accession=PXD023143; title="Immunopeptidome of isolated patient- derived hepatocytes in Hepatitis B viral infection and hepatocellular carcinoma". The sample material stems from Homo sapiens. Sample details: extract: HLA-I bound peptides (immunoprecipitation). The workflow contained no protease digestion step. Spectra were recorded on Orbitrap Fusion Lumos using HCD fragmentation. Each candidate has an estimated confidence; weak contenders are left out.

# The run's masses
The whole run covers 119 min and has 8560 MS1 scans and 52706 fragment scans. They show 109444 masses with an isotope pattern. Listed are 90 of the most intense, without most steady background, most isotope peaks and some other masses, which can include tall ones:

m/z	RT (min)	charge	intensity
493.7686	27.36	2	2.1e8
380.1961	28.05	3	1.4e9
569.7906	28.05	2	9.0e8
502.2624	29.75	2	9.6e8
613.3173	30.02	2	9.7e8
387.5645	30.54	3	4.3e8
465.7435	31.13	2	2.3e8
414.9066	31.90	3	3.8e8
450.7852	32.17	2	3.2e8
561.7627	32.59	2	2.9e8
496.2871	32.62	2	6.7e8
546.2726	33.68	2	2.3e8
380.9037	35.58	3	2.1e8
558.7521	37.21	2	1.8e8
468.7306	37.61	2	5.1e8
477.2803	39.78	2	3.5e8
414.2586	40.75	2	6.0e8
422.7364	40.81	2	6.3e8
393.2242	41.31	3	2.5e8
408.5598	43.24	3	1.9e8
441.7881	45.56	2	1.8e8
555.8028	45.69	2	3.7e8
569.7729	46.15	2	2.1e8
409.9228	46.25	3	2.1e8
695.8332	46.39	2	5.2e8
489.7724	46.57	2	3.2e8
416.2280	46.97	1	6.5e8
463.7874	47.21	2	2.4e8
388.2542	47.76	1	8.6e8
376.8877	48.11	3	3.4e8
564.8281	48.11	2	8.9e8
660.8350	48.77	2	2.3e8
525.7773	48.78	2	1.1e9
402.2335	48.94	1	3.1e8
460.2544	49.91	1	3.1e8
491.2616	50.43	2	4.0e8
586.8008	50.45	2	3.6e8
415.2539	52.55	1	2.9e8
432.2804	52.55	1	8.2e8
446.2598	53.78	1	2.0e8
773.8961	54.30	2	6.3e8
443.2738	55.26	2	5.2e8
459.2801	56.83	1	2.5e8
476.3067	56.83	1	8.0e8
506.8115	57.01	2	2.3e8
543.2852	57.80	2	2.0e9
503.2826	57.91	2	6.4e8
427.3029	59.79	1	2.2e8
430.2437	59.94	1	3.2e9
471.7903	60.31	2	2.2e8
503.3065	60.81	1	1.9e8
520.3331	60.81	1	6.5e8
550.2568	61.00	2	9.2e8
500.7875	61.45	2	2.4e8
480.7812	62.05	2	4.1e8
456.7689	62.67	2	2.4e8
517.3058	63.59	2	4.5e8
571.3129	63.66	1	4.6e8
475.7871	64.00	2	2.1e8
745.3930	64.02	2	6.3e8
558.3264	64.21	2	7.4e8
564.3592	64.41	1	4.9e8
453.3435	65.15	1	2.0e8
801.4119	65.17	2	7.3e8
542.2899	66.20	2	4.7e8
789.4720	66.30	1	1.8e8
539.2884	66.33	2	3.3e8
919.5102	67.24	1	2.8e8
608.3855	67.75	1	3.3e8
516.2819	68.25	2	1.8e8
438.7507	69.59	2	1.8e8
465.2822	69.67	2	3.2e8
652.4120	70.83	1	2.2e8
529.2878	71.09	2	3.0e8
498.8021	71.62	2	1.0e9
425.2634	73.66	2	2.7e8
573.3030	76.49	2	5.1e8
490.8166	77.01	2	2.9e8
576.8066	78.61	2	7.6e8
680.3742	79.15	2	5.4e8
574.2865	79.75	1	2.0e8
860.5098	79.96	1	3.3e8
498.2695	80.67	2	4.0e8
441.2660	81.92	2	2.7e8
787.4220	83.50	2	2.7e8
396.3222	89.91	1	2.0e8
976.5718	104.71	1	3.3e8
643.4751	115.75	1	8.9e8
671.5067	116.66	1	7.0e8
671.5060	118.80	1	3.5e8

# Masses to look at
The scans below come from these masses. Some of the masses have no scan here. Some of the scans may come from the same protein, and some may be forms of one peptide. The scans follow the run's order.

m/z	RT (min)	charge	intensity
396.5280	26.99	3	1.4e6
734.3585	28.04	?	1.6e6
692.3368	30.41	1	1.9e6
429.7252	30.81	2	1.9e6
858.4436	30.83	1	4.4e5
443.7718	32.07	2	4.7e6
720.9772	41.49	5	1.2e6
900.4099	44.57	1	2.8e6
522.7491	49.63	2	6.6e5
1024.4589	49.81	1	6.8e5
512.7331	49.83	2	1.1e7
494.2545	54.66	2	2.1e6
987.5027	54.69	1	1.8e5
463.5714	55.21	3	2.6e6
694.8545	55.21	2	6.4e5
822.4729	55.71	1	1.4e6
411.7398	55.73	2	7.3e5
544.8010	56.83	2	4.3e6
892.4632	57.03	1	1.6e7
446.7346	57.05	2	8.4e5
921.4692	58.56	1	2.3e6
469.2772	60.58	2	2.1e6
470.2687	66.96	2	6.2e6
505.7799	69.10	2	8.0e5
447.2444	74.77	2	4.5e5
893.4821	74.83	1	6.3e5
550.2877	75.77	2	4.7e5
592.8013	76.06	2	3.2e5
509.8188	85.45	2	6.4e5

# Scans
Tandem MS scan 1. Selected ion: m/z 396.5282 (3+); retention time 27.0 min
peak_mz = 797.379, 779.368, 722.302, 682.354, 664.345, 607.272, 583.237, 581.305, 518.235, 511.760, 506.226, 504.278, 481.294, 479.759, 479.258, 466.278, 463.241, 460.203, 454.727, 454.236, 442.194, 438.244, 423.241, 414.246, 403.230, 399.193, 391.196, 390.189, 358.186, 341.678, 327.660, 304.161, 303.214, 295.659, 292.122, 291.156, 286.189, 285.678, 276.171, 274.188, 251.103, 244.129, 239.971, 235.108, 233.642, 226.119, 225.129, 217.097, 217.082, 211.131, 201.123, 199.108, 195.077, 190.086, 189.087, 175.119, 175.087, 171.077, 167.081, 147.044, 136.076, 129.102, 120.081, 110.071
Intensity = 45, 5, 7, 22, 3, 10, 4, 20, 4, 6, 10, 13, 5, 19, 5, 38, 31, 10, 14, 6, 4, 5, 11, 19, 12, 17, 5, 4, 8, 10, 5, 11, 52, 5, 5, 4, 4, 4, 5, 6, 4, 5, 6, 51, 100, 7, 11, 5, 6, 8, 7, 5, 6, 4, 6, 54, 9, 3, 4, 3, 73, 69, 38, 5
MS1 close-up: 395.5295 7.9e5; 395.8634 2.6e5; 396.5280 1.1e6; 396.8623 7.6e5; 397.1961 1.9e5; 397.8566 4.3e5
Top hit: DFKDTDYKR (secure)
Source protein: Cytosolic purine 5'-nucleotidase (NT5C2, P49902)
Ion assignments: 175.119 y(1), 303.214 y(2), 466.278 y(3), 233.642 y(3)(2+), 581.305 y(4), 291.156 y(4)(2+), 682.354 y(5), 341.678 y(5)(2+), 797.379 y(6), 399.193 y(6)(2+), 463.241 y(7)(2+), 358.186 y(8)(3+), 391.196 b(3), 506.226 b(4), 607.272 b(5), 722.302 b(6), 286.189 y(2)-NH3, 225.129 y(3)-NH3(2+), 664.345 y(5)-H2O, 779.368 y(6)-H2O, 390.189 y(6)-H2O(2+), 454.236 y(7)-H2O(2+), 454.727 y(7)-NH3(2+), 235.108 a(2), 189.087 internal DT-CO, 217.082 internal DT, 244.129 internal KD, 276.171 internal FK, 460.203 internal KDTD, 120.081 imm. F, 136.076 imm. Y

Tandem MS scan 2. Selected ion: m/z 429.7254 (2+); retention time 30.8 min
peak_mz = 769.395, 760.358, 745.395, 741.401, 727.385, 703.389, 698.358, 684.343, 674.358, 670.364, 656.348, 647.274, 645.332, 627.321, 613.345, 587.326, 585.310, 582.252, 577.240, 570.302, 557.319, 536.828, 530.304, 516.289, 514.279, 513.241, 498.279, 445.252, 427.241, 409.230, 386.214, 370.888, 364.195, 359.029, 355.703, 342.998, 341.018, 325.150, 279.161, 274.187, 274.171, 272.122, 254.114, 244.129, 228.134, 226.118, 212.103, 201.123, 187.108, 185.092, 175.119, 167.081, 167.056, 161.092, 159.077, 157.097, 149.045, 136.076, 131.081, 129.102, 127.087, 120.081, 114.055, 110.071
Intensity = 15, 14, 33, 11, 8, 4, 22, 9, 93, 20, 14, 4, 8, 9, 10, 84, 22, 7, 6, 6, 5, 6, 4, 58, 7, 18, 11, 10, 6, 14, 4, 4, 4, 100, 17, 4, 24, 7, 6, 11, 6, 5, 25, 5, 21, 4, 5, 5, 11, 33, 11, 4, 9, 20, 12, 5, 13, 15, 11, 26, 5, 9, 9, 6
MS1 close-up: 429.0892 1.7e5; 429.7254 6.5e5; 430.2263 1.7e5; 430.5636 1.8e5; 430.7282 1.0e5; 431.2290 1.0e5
Top hit: [Acetyl]-AASAARGAAA (secure)
Source protein: SRA stem-loop-interacting RNA-binding protein, mitochondrial (SLIRP, Q9GZT3)
Ion assignments: 161.092 y(2), 445.252 y(5), 516.289 y(6), 587.326 y(7), 674.358 y(8), 745.395 y(9), 114.055 b(1), 185.092 b(2), 272.122 b(3), 570.302 b(6), 627.321 b(7), 698.358 b(8), 769.395 b(9), 656.348 y(8)-H2O, 727.385 y(9)-H2O, 364.195 y(9)-H2O(2+), 167.081 b(2)-H2O, 254.114 b(3)-H2O, 325.150 b(4)-H2O, 157.097 a(2), 244.129 a(3), 670.364 a(8), 741.401 a(9), 131.081 internal AS-CO, 159.077 internal AS, 386.214 internal SAAR

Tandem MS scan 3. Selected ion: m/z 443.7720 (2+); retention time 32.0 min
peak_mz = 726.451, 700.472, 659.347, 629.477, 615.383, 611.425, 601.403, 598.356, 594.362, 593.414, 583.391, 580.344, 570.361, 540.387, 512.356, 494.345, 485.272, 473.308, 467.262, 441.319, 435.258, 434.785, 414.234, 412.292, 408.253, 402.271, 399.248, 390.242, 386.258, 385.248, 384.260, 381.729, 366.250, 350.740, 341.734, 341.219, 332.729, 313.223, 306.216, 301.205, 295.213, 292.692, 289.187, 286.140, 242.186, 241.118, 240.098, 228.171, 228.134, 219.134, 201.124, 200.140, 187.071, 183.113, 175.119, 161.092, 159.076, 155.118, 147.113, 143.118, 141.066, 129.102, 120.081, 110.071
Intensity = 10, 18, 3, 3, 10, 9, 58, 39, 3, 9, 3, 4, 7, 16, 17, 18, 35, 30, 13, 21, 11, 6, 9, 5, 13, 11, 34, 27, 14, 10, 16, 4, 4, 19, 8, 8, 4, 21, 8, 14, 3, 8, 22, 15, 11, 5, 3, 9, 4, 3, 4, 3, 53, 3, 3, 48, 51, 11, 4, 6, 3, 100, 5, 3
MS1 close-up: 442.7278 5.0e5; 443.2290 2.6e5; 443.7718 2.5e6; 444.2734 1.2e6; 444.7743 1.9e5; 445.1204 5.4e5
Top hit: DAVKALKAA (secure)
Source protein: Deoxyribose-phosphate aldolase (DERA, Q9Y315)
Ion assignments: 161.092 y(2), 289.187 y(3), 402.271 y(4), 473.308 y(5), 601.403 y(6), 301.205 y(6)(2+), 700.472 y(7), 350.740 y(7)(2+), 386.258 y(8)(2+), 187.071 b(2), 286.140 b(3), 414.234 b(4), 485.272 b(5), 598.356 b(6), 726.451 b(7), 399.248 b(8)(2+), 384.260 y(4)-H2O, 385.248 y(4)-NH3, 292.692 y(6)-NH3(2+), 467.262 b(5)-H2O, 580.344 b(6)-H2O, 390.242 b(8)-H2O(2+), 159.076 a(2), 570.361 a(6), 435.258 parent-NH3(2+), 200.140 internal KA, 228.171 internal VK, 242.186 internal LK, 313.223 internal KAL, 412.292 internal VKAL, 441.319 internal KALK

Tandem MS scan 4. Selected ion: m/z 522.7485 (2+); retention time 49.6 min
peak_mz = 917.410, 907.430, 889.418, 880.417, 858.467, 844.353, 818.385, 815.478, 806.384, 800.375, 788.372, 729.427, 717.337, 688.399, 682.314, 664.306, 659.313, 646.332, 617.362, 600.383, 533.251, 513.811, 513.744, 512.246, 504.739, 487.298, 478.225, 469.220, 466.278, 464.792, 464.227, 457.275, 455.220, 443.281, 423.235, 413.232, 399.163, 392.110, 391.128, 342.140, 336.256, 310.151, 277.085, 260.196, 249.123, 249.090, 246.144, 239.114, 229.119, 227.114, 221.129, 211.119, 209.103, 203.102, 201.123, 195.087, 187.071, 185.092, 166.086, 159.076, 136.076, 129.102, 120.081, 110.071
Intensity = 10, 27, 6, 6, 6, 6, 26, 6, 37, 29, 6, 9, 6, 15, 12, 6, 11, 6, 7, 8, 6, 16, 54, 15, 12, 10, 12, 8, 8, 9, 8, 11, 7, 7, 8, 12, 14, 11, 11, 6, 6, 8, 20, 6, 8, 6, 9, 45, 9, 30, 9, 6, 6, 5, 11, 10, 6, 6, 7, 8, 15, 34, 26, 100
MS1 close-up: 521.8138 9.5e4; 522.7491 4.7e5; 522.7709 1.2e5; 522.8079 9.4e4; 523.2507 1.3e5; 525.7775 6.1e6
Top hit: HTFFIGDHA (secure)
Source protein: UDP-N-acetylglucosamine--peptide N-acetylglucosaminyltransferase 110 kDa subunit (OGT, O15294)
Ion assignments: 227.114 y(2), 342.140 y(3), 399.163 y(4), 512.246 y(5), 659.313 y(6), 806.384 y(7), 907.430 y(8), 239.114 b(2), 533.251 b(4), 646.332 b(5), 818.385 b(7), 478.225 b(8)(2+), 209.103 y(2)-H2O, 788.372 y(7)-H2O, 889.418 y(8)-H2O, 800.375 b(7)-H2O, 469.220 b(8)-H2O(2+), 211.119 a(2), 513.744 parent-H2O(2+), 221.129 internal TF-CO, 249.123 internal TF, 110.071 imm. H, 120.081 imm. F

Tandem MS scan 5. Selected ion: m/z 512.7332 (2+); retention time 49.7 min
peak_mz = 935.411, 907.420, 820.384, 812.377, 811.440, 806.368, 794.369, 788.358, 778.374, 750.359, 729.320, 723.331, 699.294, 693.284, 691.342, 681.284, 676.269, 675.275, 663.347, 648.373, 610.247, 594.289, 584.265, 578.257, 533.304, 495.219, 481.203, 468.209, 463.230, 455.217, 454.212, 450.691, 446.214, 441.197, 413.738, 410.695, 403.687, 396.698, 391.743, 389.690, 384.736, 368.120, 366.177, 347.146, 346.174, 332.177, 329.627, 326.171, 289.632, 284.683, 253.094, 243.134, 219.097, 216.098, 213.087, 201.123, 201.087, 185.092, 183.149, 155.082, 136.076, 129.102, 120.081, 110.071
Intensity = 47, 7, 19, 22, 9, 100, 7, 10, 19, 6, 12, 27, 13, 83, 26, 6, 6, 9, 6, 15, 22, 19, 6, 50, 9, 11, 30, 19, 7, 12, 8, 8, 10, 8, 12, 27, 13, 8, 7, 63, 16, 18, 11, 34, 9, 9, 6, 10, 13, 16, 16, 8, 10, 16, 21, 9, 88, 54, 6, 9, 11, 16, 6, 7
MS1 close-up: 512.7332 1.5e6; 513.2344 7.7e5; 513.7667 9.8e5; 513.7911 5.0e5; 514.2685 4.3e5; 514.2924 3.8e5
Top hit: DPLDHDLEA (secure)
Source protein: Ras GTPase-activating protein 4 (RASA4, O43374) (or a close relative)
Ion assignments: 219.097 y(2), 584.265 y(5), 699.294 y(6), 812.377 y(7), 455.217 y(8)(2+), 213.087 b(2), 326.171 b(3), 441.197 b(4), 578.257 b(5), 289.632 b(5)(2+), 693.284 b(6), 347.146 b(6)(2+), 806.368 b(7), 403.687 b(7)(2+), 935.411 b(8), 468.209 b(8)(2+), 201.087 y(2)-H2O, 681.284 y(6)-H2O, 794.369 y(7)-H2O, 446.214 y(8)-H2O(2+), 675.275 b(6)-H2O, 788.358 b(7)-H2O, 185.092 a(2), 778.374 a(7), 907.420 a(8), 243.134 internal LE, 253.094 internal DH, 366.177 internal LDH, 368.120 internal DHD, 463.230 internal PLDH, 481.203 internal LDHD, 495.219 internal HDLE, 691.342 internal PLDHDL, 110.071 imm. H

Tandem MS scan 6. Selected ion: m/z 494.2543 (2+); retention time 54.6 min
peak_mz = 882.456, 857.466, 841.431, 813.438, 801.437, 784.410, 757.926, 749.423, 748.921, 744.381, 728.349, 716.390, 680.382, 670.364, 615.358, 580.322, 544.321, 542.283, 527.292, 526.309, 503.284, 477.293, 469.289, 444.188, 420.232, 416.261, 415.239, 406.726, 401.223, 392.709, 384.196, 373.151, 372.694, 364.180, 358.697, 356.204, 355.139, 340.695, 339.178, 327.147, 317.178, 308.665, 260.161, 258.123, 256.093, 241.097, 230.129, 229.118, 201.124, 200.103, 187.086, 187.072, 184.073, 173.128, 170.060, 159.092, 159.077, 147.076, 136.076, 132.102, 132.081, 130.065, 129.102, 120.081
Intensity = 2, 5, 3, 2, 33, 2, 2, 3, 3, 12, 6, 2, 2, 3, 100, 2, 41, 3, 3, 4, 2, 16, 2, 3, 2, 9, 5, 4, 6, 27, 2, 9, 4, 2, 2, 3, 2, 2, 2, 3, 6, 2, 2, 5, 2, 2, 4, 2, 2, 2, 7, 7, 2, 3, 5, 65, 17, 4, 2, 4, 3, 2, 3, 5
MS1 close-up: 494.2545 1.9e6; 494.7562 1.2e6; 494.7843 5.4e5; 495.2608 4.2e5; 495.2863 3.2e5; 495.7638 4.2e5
Top hit: DAWAQRLGA (secure)
Source protein: AP-5 complex subunit beta-1 (AP5B1, Q2VPB7)
Ion assignments: 147.076 y(2), 260.161 y(3), 416.261 y(4), 544.321 y(5), 615.358 y(6), 801.437 y(7), 401.223 y(7)(2+), 187.072 b(2), 373.151 b(3), 444.188 b(4), 728.349 b(6), 841.431 b(7), 527.292 y(5)-NH3, 784.410 y(7)-NH3, 392.709 y(7)-NH3(2+), 355.139 b(3)-H2O, 159.077 a(2), 813.438 a(7), 200.103 internal AQ, 230.129 internal AW-CO, 258.123 internal AW, 356.204 internal AQR, 469.289 internal AQRL, 542.283 internal WAQR, 159.092 imm. W

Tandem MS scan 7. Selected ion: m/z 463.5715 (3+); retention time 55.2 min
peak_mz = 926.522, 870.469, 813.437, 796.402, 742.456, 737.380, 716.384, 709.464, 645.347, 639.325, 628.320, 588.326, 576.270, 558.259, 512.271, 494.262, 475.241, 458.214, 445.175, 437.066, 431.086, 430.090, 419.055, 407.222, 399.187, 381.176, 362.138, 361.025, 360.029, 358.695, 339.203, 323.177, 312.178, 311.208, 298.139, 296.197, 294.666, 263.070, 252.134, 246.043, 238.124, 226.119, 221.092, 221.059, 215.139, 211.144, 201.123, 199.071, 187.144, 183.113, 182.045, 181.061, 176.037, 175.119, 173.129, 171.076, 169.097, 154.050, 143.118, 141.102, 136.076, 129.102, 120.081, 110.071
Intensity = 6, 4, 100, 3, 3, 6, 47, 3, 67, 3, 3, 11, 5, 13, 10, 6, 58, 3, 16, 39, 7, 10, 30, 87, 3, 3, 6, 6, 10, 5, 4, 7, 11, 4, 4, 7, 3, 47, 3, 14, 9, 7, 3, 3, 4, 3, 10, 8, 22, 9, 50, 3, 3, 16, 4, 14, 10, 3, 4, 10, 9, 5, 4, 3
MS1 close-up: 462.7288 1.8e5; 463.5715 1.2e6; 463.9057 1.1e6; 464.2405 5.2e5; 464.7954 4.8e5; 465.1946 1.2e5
Top hit: DM[Oxidation]VTLPAGIYHR (secure)
Source protein: Acireductone dioxygenase (ADI1, Q9BV57)
Ion assignments: 175.119 y(1), 312.178 y(2), 475.241 y(3), 238.124 y(3)(2+), 588.326 y(4), 294.666 y(4)(2+), 645.347 y(5), 323.177 y(5)(2+), 716.384 y(6), 358.695 y(6)(2+), 813.437 y(7), 407.222 y(7)(2+), 926.522 y(8), 263.070 b(2), 362.138 b(3), 576.270 b(5), 458.214 y(3)-NH3, 628.320 y(5)-NH3, 199.071 b(2)-CH4SO, 298.139 b(3)-CH4SO, 399.187 b(4)-CH4SO, 445.175 b(4)-H2O, 512.271 b(5)-CH4SO, 558.259 b(5)-H2O, 737.380 b(8)-CH4SO, 141.102 internal PA-CO, 169.097 internal PA, 173.129 internal VT-CO, 183.113 internal VT-H2O, 187.144 internal TL-CO, 201.123 internal VT, 211.144 internal LP, 215.139 internal TL, 226.119 internal PAG, 339.203 internal LPAG, 639.325 internal PAGIYH, 110.071 imm. H, 136.076 imm. Y

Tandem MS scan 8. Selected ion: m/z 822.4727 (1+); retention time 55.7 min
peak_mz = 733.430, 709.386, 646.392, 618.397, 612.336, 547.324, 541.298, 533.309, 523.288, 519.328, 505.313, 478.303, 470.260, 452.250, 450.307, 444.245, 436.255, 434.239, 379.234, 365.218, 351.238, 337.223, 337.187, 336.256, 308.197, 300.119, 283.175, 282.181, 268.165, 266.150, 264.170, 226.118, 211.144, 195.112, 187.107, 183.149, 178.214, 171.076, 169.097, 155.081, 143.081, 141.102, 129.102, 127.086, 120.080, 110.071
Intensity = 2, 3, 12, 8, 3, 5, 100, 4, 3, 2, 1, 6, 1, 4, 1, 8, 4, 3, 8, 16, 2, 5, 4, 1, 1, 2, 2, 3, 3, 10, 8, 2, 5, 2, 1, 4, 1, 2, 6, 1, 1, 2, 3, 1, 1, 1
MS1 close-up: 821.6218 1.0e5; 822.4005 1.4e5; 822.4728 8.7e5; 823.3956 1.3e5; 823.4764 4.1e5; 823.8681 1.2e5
Top hit: LPAPPAVSA (secure)
Source protein: Ran-binding protein 9 (RANBP9, Q96S59)
Ion assignments: 444.245 y(5), 541.298 y(6), 612.336 y(7), 709.386 y(8), 211.144 b(2), 282.181 b(3), 379.234 b(4), 547.324 b(6), 646.392 b(7), 733.430 b(8), 523.288 y(6)-H2O, 183.149 a(2), 351.238 a(4), 519.328 a(6), 618.397 a(7), 141.102 internal PA-CO, 169.097 internal PA, 187.107 internal VS, 195.112 internal PP, 266.150 internal PAP, 268.165 internal PAV, 337.187 internal APPA, 365.218 internal PPAV, 434.239 internal PAPPA, 452.250 internal PPAVS, 533.309 internal PAPPAV

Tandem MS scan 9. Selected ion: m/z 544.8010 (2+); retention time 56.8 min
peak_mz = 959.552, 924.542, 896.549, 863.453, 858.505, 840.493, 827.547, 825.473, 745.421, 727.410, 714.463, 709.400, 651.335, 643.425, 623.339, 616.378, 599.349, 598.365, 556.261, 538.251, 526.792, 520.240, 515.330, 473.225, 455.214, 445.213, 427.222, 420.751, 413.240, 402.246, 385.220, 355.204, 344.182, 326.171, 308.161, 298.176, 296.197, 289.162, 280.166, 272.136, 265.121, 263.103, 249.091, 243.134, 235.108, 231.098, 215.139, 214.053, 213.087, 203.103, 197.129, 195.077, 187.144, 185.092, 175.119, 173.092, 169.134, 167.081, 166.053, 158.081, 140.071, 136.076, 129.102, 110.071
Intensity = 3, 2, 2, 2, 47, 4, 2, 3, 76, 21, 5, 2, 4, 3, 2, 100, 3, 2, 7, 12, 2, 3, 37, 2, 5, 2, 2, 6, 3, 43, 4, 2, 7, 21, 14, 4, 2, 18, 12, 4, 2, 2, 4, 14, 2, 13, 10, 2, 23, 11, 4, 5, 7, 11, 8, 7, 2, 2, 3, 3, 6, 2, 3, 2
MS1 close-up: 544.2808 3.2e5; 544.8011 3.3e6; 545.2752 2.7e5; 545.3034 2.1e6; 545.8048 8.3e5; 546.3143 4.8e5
Top hit: ETLETIINR (secure)
Source protein: 5'-AMP-activated protein kinase subunit gamma-1 (PRKAG1, P54619)
Ion assignments: 175.119 y(1), 289.162 y(2), 402.246 y(3), 515.330 y(4), 616.378 y(5), 745.421 y(6), 858.505 y(7), 959.552 y(8), 231.098 b(2), 344.182 b(3), 473.225 b(4), 272.136 y(2)-NH3, 385.220 y(3)-NH3, 598.365 y(5)-H2O, 599.349 y(5)-NH3, 727.410 y(6)-H2O, 840.493 y(7)-H2O, 420.751 y(7)-H2O(2+), 213.087 b(2)-H2O, 326.171 b(3)-H2O, 455.214 b(4)-H2O, 556.261 b(5)-H2O, 203.103 a(2), 187.144 internal TL-CO, 197.129 internal TL-H2O, 215.139 internal TL, 243.134 internal LE

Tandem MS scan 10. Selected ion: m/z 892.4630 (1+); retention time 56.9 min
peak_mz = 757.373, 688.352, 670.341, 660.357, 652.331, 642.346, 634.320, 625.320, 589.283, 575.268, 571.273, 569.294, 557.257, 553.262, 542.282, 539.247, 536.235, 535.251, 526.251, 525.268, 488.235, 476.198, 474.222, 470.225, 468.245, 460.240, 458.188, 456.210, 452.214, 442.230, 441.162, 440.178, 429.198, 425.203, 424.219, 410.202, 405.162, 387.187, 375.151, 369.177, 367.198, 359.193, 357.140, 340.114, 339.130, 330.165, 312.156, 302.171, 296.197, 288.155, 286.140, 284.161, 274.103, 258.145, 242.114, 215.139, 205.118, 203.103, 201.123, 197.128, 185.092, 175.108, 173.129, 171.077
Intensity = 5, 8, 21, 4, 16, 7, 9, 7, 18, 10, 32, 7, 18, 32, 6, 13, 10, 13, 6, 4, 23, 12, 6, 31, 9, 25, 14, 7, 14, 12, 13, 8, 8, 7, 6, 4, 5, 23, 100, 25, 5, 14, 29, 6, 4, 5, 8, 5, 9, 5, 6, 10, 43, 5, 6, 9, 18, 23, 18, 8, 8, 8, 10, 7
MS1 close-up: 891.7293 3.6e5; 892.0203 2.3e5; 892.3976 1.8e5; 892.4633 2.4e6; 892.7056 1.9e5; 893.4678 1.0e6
Top hit: TTGDITVSV (probable)
Source protein: F-box only protein 3 (FBXO3, Q9UK99)
Ion assignments: 205.118 y(2), 203.103 b(2), 375.151 b(4), 488.235 b(5), 589.283 b(6), 688.352 b(7), 357.140 b(4)-H2O, 470.225 b(5)-H2O, 571.273 b(6)-H2O, 670.341 b(7)-H2O, 757.373 b(8)-H2O, 175.108 a(2), 460.240 a(5), 660.357 a(7), 274.103 internal TGD, 286.140 internal GDI, 288.155 internal TVS, 312.156 internal DIT-H2O, 330.165 internal DIT, 387.187 internal TGDI

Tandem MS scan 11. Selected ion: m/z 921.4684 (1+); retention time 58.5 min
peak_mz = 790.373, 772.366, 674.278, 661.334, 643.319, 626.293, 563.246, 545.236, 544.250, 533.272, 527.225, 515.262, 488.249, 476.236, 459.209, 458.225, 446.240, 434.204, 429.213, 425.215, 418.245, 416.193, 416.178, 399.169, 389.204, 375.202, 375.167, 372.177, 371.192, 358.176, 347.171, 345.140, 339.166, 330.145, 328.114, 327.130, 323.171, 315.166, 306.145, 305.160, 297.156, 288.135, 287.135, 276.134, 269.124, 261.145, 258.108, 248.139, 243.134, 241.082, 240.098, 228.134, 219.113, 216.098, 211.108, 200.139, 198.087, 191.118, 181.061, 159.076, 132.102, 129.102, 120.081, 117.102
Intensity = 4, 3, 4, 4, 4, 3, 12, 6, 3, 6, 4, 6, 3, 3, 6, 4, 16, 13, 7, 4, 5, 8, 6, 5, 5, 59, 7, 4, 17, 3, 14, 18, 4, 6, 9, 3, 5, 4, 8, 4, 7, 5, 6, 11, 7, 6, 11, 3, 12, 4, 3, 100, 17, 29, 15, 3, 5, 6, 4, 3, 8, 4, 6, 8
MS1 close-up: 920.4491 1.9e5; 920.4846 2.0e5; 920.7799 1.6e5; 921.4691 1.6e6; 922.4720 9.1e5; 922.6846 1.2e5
Top hit: VQFASQEL (favoured) / VQFASQEI (outside chance)
The sequence fits with Ile and with Leu.
Source protein: Heterogeneous nuclear ribonucleoprotein F (HNRNPF, P52597) (or a close relative)
Ion assignments for the first candidate: 132.102 y(1), 261.145 y(2), 389.204 y(3), 476.236 y(4), 228.134 b(2), 375.202 b(3), 446.240 b(4), 533.272 b(5), 661.334 b(6), 790.373 b(7), 243.134 y(2)-H2O, 371.192 y(3)-H2O, 458.225 y(4)-H2O, 459.209 y(4)-NH3, 429.213 b(4)-NH3, 515.262 b(5)-H2O, 643.319 b(6)-H2O, 772.366 b(7)-H2O, 200.139 a(2), 418.245 a(4), 159.076 internal AS, 191.118 internal FA-CO, 198.087 internal SQ-H2O, 216.098 internal SQ, 219.113 internal FA, 240.098 internal QE-H2O, 248.139 internal QF-CO, 258.108 internal QE, 269.124 internal ASQ-H2O, 276.134 internal QF, 287.135 internal ASQ, 288.135 internal FAS-H2O, 306.145 internal FAS, 327.130 internal SQE-H2O, 345.140 internal SQE, 347.171 internal QFA, 416.178 internal ASQE, 434.204 internal QFAS, 120.081 imm. F

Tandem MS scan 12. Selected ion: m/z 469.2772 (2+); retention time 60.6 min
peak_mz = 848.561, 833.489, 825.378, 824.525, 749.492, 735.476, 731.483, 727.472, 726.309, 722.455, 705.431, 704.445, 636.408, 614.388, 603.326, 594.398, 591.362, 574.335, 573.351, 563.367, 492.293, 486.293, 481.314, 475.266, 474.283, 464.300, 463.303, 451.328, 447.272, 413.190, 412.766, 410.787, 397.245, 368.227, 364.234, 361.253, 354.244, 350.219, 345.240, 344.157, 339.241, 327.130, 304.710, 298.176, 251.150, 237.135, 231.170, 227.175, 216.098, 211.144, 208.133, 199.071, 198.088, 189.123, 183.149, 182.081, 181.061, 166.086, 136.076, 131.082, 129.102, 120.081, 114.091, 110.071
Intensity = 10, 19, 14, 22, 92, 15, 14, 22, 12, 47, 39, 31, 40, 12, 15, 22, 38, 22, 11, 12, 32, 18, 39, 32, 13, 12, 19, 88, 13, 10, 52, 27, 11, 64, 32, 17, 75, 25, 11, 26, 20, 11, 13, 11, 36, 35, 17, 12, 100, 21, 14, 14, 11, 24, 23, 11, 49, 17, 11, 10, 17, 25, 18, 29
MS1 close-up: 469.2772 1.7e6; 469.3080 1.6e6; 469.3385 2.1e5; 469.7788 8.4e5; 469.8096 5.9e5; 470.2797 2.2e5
Top hit: SQQILHVI (secure)
Source protein: Krueppel-like factor 8 (KLF8, O95600)
Ion assignments: 231.170 y(2), 368.227 y(3), 481.314 y(4), 594.398 y(5), 722.455 y(6), 216.098 b(2), 344.157 b(3), 114.091 y(1)-H2O, 350.219 y(3)-H2O, 463.303 y(4)-H2O, 705.431 y(6)-NH3, 833.489 y(7)-NH3, 198.088 b(2)-H2O, 199.071 b(2)-NH3, 327.130 b(3)-NH3, 364.234 internal ILH, 492.293 internal QILH, 110.071 imm. H

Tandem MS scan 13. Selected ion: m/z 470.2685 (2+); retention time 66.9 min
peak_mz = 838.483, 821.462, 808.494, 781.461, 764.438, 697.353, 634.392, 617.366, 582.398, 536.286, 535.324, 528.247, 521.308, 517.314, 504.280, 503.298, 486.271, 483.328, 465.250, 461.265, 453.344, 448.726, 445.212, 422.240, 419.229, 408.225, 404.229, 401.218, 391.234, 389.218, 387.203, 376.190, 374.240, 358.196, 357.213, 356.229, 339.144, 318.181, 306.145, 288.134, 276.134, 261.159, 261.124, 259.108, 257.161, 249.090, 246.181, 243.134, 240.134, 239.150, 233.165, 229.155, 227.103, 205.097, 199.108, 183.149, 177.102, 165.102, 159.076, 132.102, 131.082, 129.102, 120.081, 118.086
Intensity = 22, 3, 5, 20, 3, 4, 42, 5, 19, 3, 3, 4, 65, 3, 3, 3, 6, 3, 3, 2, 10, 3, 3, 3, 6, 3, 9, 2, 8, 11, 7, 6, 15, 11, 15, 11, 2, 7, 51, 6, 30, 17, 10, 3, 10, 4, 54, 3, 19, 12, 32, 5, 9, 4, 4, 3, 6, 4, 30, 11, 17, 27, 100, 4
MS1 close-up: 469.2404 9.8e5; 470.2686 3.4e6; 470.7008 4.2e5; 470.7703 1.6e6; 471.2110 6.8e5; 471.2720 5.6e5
Top hit: TGFIFQKV (secure)
Source protein: FUN14 domain-containing protein 2 (FUNDC2, Q9BWH2)
Ion assignments: 118.086 y(1), 246.181 y(2), 374.240 y(3), 521.308 y(4), 261.159 y(4)(2+), 634.392 y(5), 781.461 y(6), 391.234 y(6)(2+), 838.483 y(7), 159.076 b(2), 306.145 b(3), 419.229 b(4), 229.155 y(2)-NH3, 356.229 y(3)-H2O, 357.213 y(3)-NH3, 503.298 y(4)-H2O, 504.280 y(4)-NH3, 617.366 y(5)-NH3, 764.438 y(6)-NH3, 821.462 y(7)-NH3, 288.134 b(3)-H2O, 401.218 b(4)-H2O, 131.082 a(2), 461.265 parent-H2O(2+), 177.102 internal GF-CO, 205.097 internal GF, 257.161 internal QK, 276.134 internal FQ, 318.181 internal GFI, 389.218 internal IFQ, 404.229 internal FQK, 408.225 internal FIF, 465.250 internal GFIF, 517.314 internal IFQK, 536.286 internal FIFQ, 120.081 imm. F

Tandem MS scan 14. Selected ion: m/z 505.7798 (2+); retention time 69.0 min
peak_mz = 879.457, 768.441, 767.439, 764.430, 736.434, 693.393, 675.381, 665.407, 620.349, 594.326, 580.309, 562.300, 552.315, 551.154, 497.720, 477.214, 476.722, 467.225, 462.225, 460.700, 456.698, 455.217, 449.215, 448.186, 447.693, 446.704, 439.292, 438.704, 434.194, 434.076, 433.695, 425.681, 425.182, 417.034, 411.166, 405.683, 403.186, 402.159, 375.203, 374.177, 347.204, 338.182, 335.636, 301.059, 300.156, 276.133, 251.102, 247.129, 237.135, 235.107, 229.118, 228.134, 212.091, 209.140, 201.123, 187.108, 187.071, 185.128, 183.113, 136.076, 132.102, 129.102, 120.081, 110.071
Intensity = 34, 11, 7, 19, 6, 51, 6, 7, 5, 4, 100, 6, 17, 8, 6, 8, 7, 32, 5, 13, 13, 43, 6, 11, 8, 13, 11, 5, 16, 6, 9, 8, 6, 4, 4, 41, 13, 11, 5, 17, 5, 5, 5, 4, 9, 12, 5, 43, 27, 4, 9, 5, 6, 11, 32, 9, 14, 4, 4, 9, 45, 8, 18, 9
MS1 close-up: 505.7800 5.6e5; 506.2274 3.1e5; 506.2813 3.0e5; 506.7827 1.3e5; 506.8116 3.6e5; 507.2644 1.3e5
Top hit: HVTEILADI (secure)
Source protein: Tripartite motif-containing protein 44 (TRIM44, Q96DX7)
Ion assignments: 132.102 y(1), 247.129 y(2), 237.135 b(2), 338.182 b(3), 467.225 b(4), 580.309 b(5), 693.393 b(6), 347.204 b(6)(2+), 764.430 b(7), 879.457 b(8), 229.118 y(2)-H2O, 300.156 y(3)-H2O, 449.215 b(4)-H2O, 562.300 b(5)-H2O, 675.381 b(6)-H2O, 209.140 a(2), 552.315 a(5), 736.434 a(7), 183.113 internal VT-H2O, 185.128 internal LA, 187.071 internal AD, 201.123 internal VT, 110.071 imm. H

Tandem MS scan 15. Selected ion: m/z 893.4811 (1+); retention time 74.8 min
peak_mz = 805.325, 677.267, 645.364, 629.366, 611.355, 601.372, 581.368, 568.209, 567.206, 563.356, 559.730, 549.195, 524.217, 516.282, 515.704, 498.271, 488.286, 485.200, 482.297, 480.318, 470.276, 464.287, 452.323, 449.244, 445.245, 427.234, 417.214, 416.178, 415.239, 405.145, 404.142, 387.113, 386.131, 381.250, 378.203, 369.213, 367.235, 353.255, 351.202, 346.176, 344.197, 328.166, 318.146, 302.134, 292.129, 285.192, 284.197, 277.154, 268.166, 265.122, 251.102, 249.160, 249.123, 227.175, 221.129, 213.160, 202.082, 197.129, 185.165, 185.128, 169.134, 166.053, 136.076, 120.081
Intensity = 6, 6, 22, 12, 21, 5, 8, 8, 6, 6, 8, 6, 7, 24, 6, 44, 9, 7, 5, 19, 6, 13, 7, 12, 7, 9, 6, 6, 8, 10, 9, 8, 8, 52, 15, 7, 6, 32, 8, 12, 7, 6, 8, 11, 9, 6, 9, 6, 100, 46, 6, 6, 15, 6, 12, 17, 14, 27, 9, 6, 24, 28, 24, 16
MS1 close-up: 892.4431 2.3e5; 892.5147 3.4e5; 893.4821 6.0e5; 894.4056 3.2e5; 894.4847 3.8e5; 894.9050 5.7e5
Top hit: TFPVAIVM[Oxidation] (secure)
Source protein: Deoxyribose-phosphate aldolase (DERA, Q9Y315)
Ion assignments: 166.053 y(1), 265.122 y(2), 378.203 y(3), 449.244 y(4), 645.364 y(6), 249.123 b(2), 346.176 b(3), 445.245 b(4), 516.282 b(5), 629.366 b(6), 581.368 y(6)-CH4SO, 427.234 b(4)-H2O, 498.271 b(5)-H2O, 611.355 b(6)-H2O, 221.129 a(2), 488.286 a(5), 601.372 a(6), 268.166 internal PVA, 284.197 internal VAI, 344.197 internal FPV, 381.250 internal PVAI, 480.318 internal PVAIV, 120.081 imm. F

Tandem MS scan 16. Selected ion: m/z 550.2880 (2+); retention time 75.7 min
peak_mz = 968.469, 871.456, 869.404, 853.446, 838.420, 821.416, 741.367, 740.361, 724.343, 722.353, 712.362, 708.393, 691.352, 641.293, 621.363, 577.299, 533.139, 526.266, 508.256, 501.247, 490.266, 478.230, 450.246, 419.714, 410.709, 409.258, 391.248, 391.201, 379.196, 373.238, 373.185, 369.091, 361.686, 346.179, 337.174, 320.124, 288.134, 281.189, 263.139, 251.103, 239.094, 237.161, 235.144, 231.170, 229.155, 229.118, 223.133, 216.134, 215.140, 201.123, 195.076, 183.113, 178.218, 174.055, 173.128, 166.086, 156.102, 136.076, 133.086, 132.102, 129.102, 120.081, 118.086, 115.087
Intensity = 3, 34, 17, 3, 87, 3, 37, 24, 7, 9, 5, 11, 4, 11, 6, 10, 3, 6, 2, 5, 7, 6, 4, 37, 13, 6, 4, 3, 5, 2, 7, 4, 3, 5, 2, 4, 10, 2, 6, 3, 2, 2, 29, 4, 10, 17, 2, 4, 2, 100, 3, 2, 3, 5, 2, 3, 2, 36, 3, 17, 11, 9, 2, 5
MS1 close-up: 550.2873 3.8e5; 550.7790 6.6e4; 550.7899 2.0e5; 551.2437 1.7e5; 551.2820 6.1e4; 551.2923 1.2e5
Top hit: DIYSKFDVI (secure)
Source protein: 5'-AMP-activated protein kinase subunit gamma-1 (PRKAG1, P54619) (or a close relative)
Ion assignments: 132.102 y(1), 231.170 y(2), 621.363 y(5), 708.393 y(6), 871.456 y(7), 229.118 b(2), 869.404 b(7), 968.469 b(8), 853.446 y(7)-H2O, 201.123 a(2), 379.196 internal YSK, 391.201 internal KFD, 478.230 internal SKFD, 490.266 internal KFDV, 526.266 internal YSKF, 120.081 imm. F, 136.076 imm. Y

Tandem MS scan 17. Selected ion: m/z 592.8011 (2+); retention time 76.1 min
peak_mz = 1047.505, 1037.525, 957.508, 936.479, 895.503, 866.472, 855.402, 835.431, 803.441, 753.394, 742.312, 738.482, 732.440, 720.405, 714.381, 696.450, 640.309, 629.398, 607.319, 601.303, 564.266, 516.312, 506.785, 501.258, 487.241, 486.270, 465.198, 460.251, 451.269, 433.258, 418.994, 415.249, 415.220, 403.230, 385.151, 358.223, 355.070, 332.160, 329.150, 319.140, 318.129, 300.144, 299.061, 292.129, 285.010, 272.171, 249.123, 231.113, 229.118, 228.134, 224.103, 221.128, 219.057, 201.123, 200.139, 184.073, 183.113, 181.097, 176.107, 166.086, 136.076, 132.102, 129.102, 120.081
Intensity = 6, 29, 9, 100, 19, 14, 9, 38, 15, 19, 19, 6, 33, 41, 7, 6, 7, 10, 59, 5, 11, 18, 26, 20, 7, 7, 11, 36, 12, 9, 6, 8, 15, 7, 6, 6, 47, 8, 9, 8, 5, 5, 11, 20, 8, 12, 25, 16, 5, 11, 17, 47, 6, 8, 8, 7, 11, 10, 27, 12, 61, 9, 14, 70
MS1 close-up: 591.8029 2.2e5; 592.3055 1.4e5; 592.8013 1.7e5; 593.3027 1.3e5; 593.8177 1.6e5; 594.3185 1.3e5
Top hit: FTTDLFGRDL (secure)
Source protein: Heterogeneous nuclear ribonucleoprotein F (HNRNPF, P52597)
Ion assignments: 132.102 y(1), 403.230 y(3), 460.251 y(4), 607.319 y(5), 720.405 y(6), 835.431 y(7), 936.479 y(8), 1037.525 y(9), 249.123 b(2), 465.198 b(4), 229.118 y(2)-H2O, 231.113 b(2)-H2O, 332.160 b(3)-H2O, 221.128 a(2), 318.129 internal TTD, 120.081 imm. F

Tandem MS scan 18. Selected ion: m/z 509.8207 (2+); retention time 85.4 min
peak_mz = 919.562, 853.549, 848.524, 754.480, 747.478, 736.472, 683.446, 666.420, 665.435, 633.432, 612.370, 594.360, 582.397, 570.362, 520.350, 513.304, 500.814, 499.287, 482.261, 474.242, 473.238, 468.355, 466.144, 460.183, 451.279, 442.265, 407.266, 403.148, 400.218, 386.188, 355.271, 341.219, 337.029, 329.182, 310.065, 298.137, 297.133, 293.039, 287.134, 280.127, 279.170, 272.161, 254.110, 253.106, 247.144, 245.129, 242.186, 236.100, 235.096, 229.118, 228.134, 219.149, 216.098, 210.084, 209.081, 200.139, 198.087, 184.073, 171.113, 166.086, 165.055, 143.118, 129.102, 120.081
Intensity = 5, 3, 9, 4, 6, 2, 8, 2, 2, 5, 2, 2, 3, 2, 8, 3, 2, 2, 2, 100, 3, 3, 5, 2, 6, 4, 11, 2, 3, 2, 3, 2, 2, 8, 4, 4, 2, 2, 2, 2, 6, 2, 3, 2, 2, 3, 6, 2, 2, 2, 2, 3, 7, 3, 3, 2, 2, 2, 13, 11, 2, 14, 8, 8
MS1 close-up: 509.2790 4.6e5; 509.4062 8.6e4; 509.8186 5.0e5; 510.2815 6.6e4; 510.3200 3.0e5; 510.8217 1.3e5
Top hit: VATNLLKLF (secure)
Source protein: Ras GTPase-activating protein 4 (RASA4, O43374) (or a close relative)
Ion assignments: 166.086 y(1), 279.170 y(2), 407.266 y(3), 520.350 y(4), 633.432 y(5), 747.478 y(6), 848.524 y(7), 919.562 y(8), 171.113 b(2), 272.161 b(3), 499.287 b(5), 612.370 b(6), 853.549 b(8), 451.279 y(8)-H2O(2+), 482.261 b(5)-NH3, 594.360 b(6)-H2O, 143.118 a(2), 500.814 parent-H2O(2+), 287.134 internal ATN, 329.182 internal TNL, 341.219 internal NLL, 355.271 internal LLK, 400.218 internal ATNL, 442.265 internal TNLL, 468.355 internal LLKL, 120.081 imm. F

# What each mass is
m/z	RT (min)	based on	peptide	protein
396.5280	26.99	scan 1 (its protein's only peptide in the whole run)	DFKDTDYKR	NT5C2 (rests on one peptide)
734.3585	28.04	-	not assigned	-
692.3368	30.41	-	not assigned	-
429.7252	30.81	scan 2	[Acetyl]-AASAARGAAA	SLIRP
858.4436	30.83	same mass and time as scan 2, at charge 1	[Acetyl]-AASAARGAAA	SLIRP
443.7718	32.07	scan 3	DAVKALKAA	DERA
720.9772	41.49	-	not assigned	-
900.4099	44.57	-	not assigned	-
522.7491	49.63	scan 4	HTFFIGDHA	OGT
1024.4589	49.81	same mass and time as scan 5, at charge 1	DPLDHDLEA	RASA4 (or a close relative)
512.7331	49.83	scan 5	DPLDHDLEA	RASA4 (or a close relative)
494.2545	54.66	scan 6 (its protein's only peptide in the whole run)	DAWAQRLGA	AP5B1 (rests on one peptide)
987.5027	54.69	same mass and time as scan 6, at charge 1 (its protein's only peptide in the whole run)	DAWAQRLGA	AP5B1 (rests on one peptide)
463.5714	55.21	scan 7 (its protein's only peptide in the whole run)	DM[Oxidation]VTLPAGIYHR	ADI1 (rests on one peptide)
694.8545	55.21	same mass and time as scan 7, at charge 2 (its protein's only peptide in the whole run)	DM[Oxidation]VTLPAGIYHR	ADI1 (rests on one peptide)
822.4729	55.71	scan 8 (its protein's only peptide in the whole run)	LPAPPAVSA	RANBP9 (rests on one peptide)
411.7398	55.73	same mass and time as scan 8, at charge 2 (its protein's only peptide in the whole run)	LPAPPAVSA	RANBP9 (rests on one peptide)
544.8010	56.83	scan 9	ETLETIINR	PRKAG1
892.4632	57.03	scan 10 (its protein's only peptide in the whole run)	TTGDITVSV	FBXO3 (rests on one peptide)
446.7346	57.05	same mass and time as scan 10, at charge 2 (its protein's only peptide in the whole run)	TTGDITVSV	FBXO3 (rests on one peptide)
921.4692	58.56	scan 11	VQFASQEL (I or L uncertain)	HNRNPF (or a close relative)
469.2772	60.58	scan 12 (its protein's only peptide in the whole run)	SQQILHVI	KLF8 (rests on one peptide)
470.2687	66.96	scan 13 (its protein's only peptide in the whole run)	TGFIFQKV	FUNDC2 (rests on one peptide)
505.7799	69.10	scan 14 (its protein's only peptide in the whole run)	HVTEILADI	TRIM44 (rests on one peptide)
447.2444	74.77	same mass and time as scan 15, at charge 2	TFPVAIVM[Oxidation]	DERA
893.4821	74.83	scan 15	TFPVAIVM[Oxidation]	DERA
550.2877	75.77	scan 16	DIYSKFDVI	PRKAG1 (or a close relative)
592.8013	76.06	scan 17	FTTDLFGRDL	HNRNPF
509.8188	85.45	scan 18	VATNLLKLF	RASA4 (or a close relative)

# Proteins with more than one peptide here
- Scans 3 and 15: 2 peptides of Deoxyribose-phosphate aldolase (DERA, Q9Y315). These scans cover residues 108-116 and 229-236 of its 318 residues.
- Scans 5 and 18: 2 peptides of Ras GTPase-activating protein 4 (RASA4, O43374). These scans cover residues 306-314 and 719-727 of its 803 residues. Each could also come from a close relative.
- Scans 9 and 16: 2 peptides of 5'-AMP-activated protein kinase subunit gamma-1 (PRKAG1, P54619). These scans cover residues 239-247 and 283-291 of its 331 residues. 1 of the peptides could also come from a close relative.
- Scans 11 and 17: 2 peptides of Heterogeneous nuclear ribonucleoprotein F (HNRNPF, P52597). These scans cover residues 157-164 and 255-264 of its 415 residues. 1 of the peptides could also come from a close relative.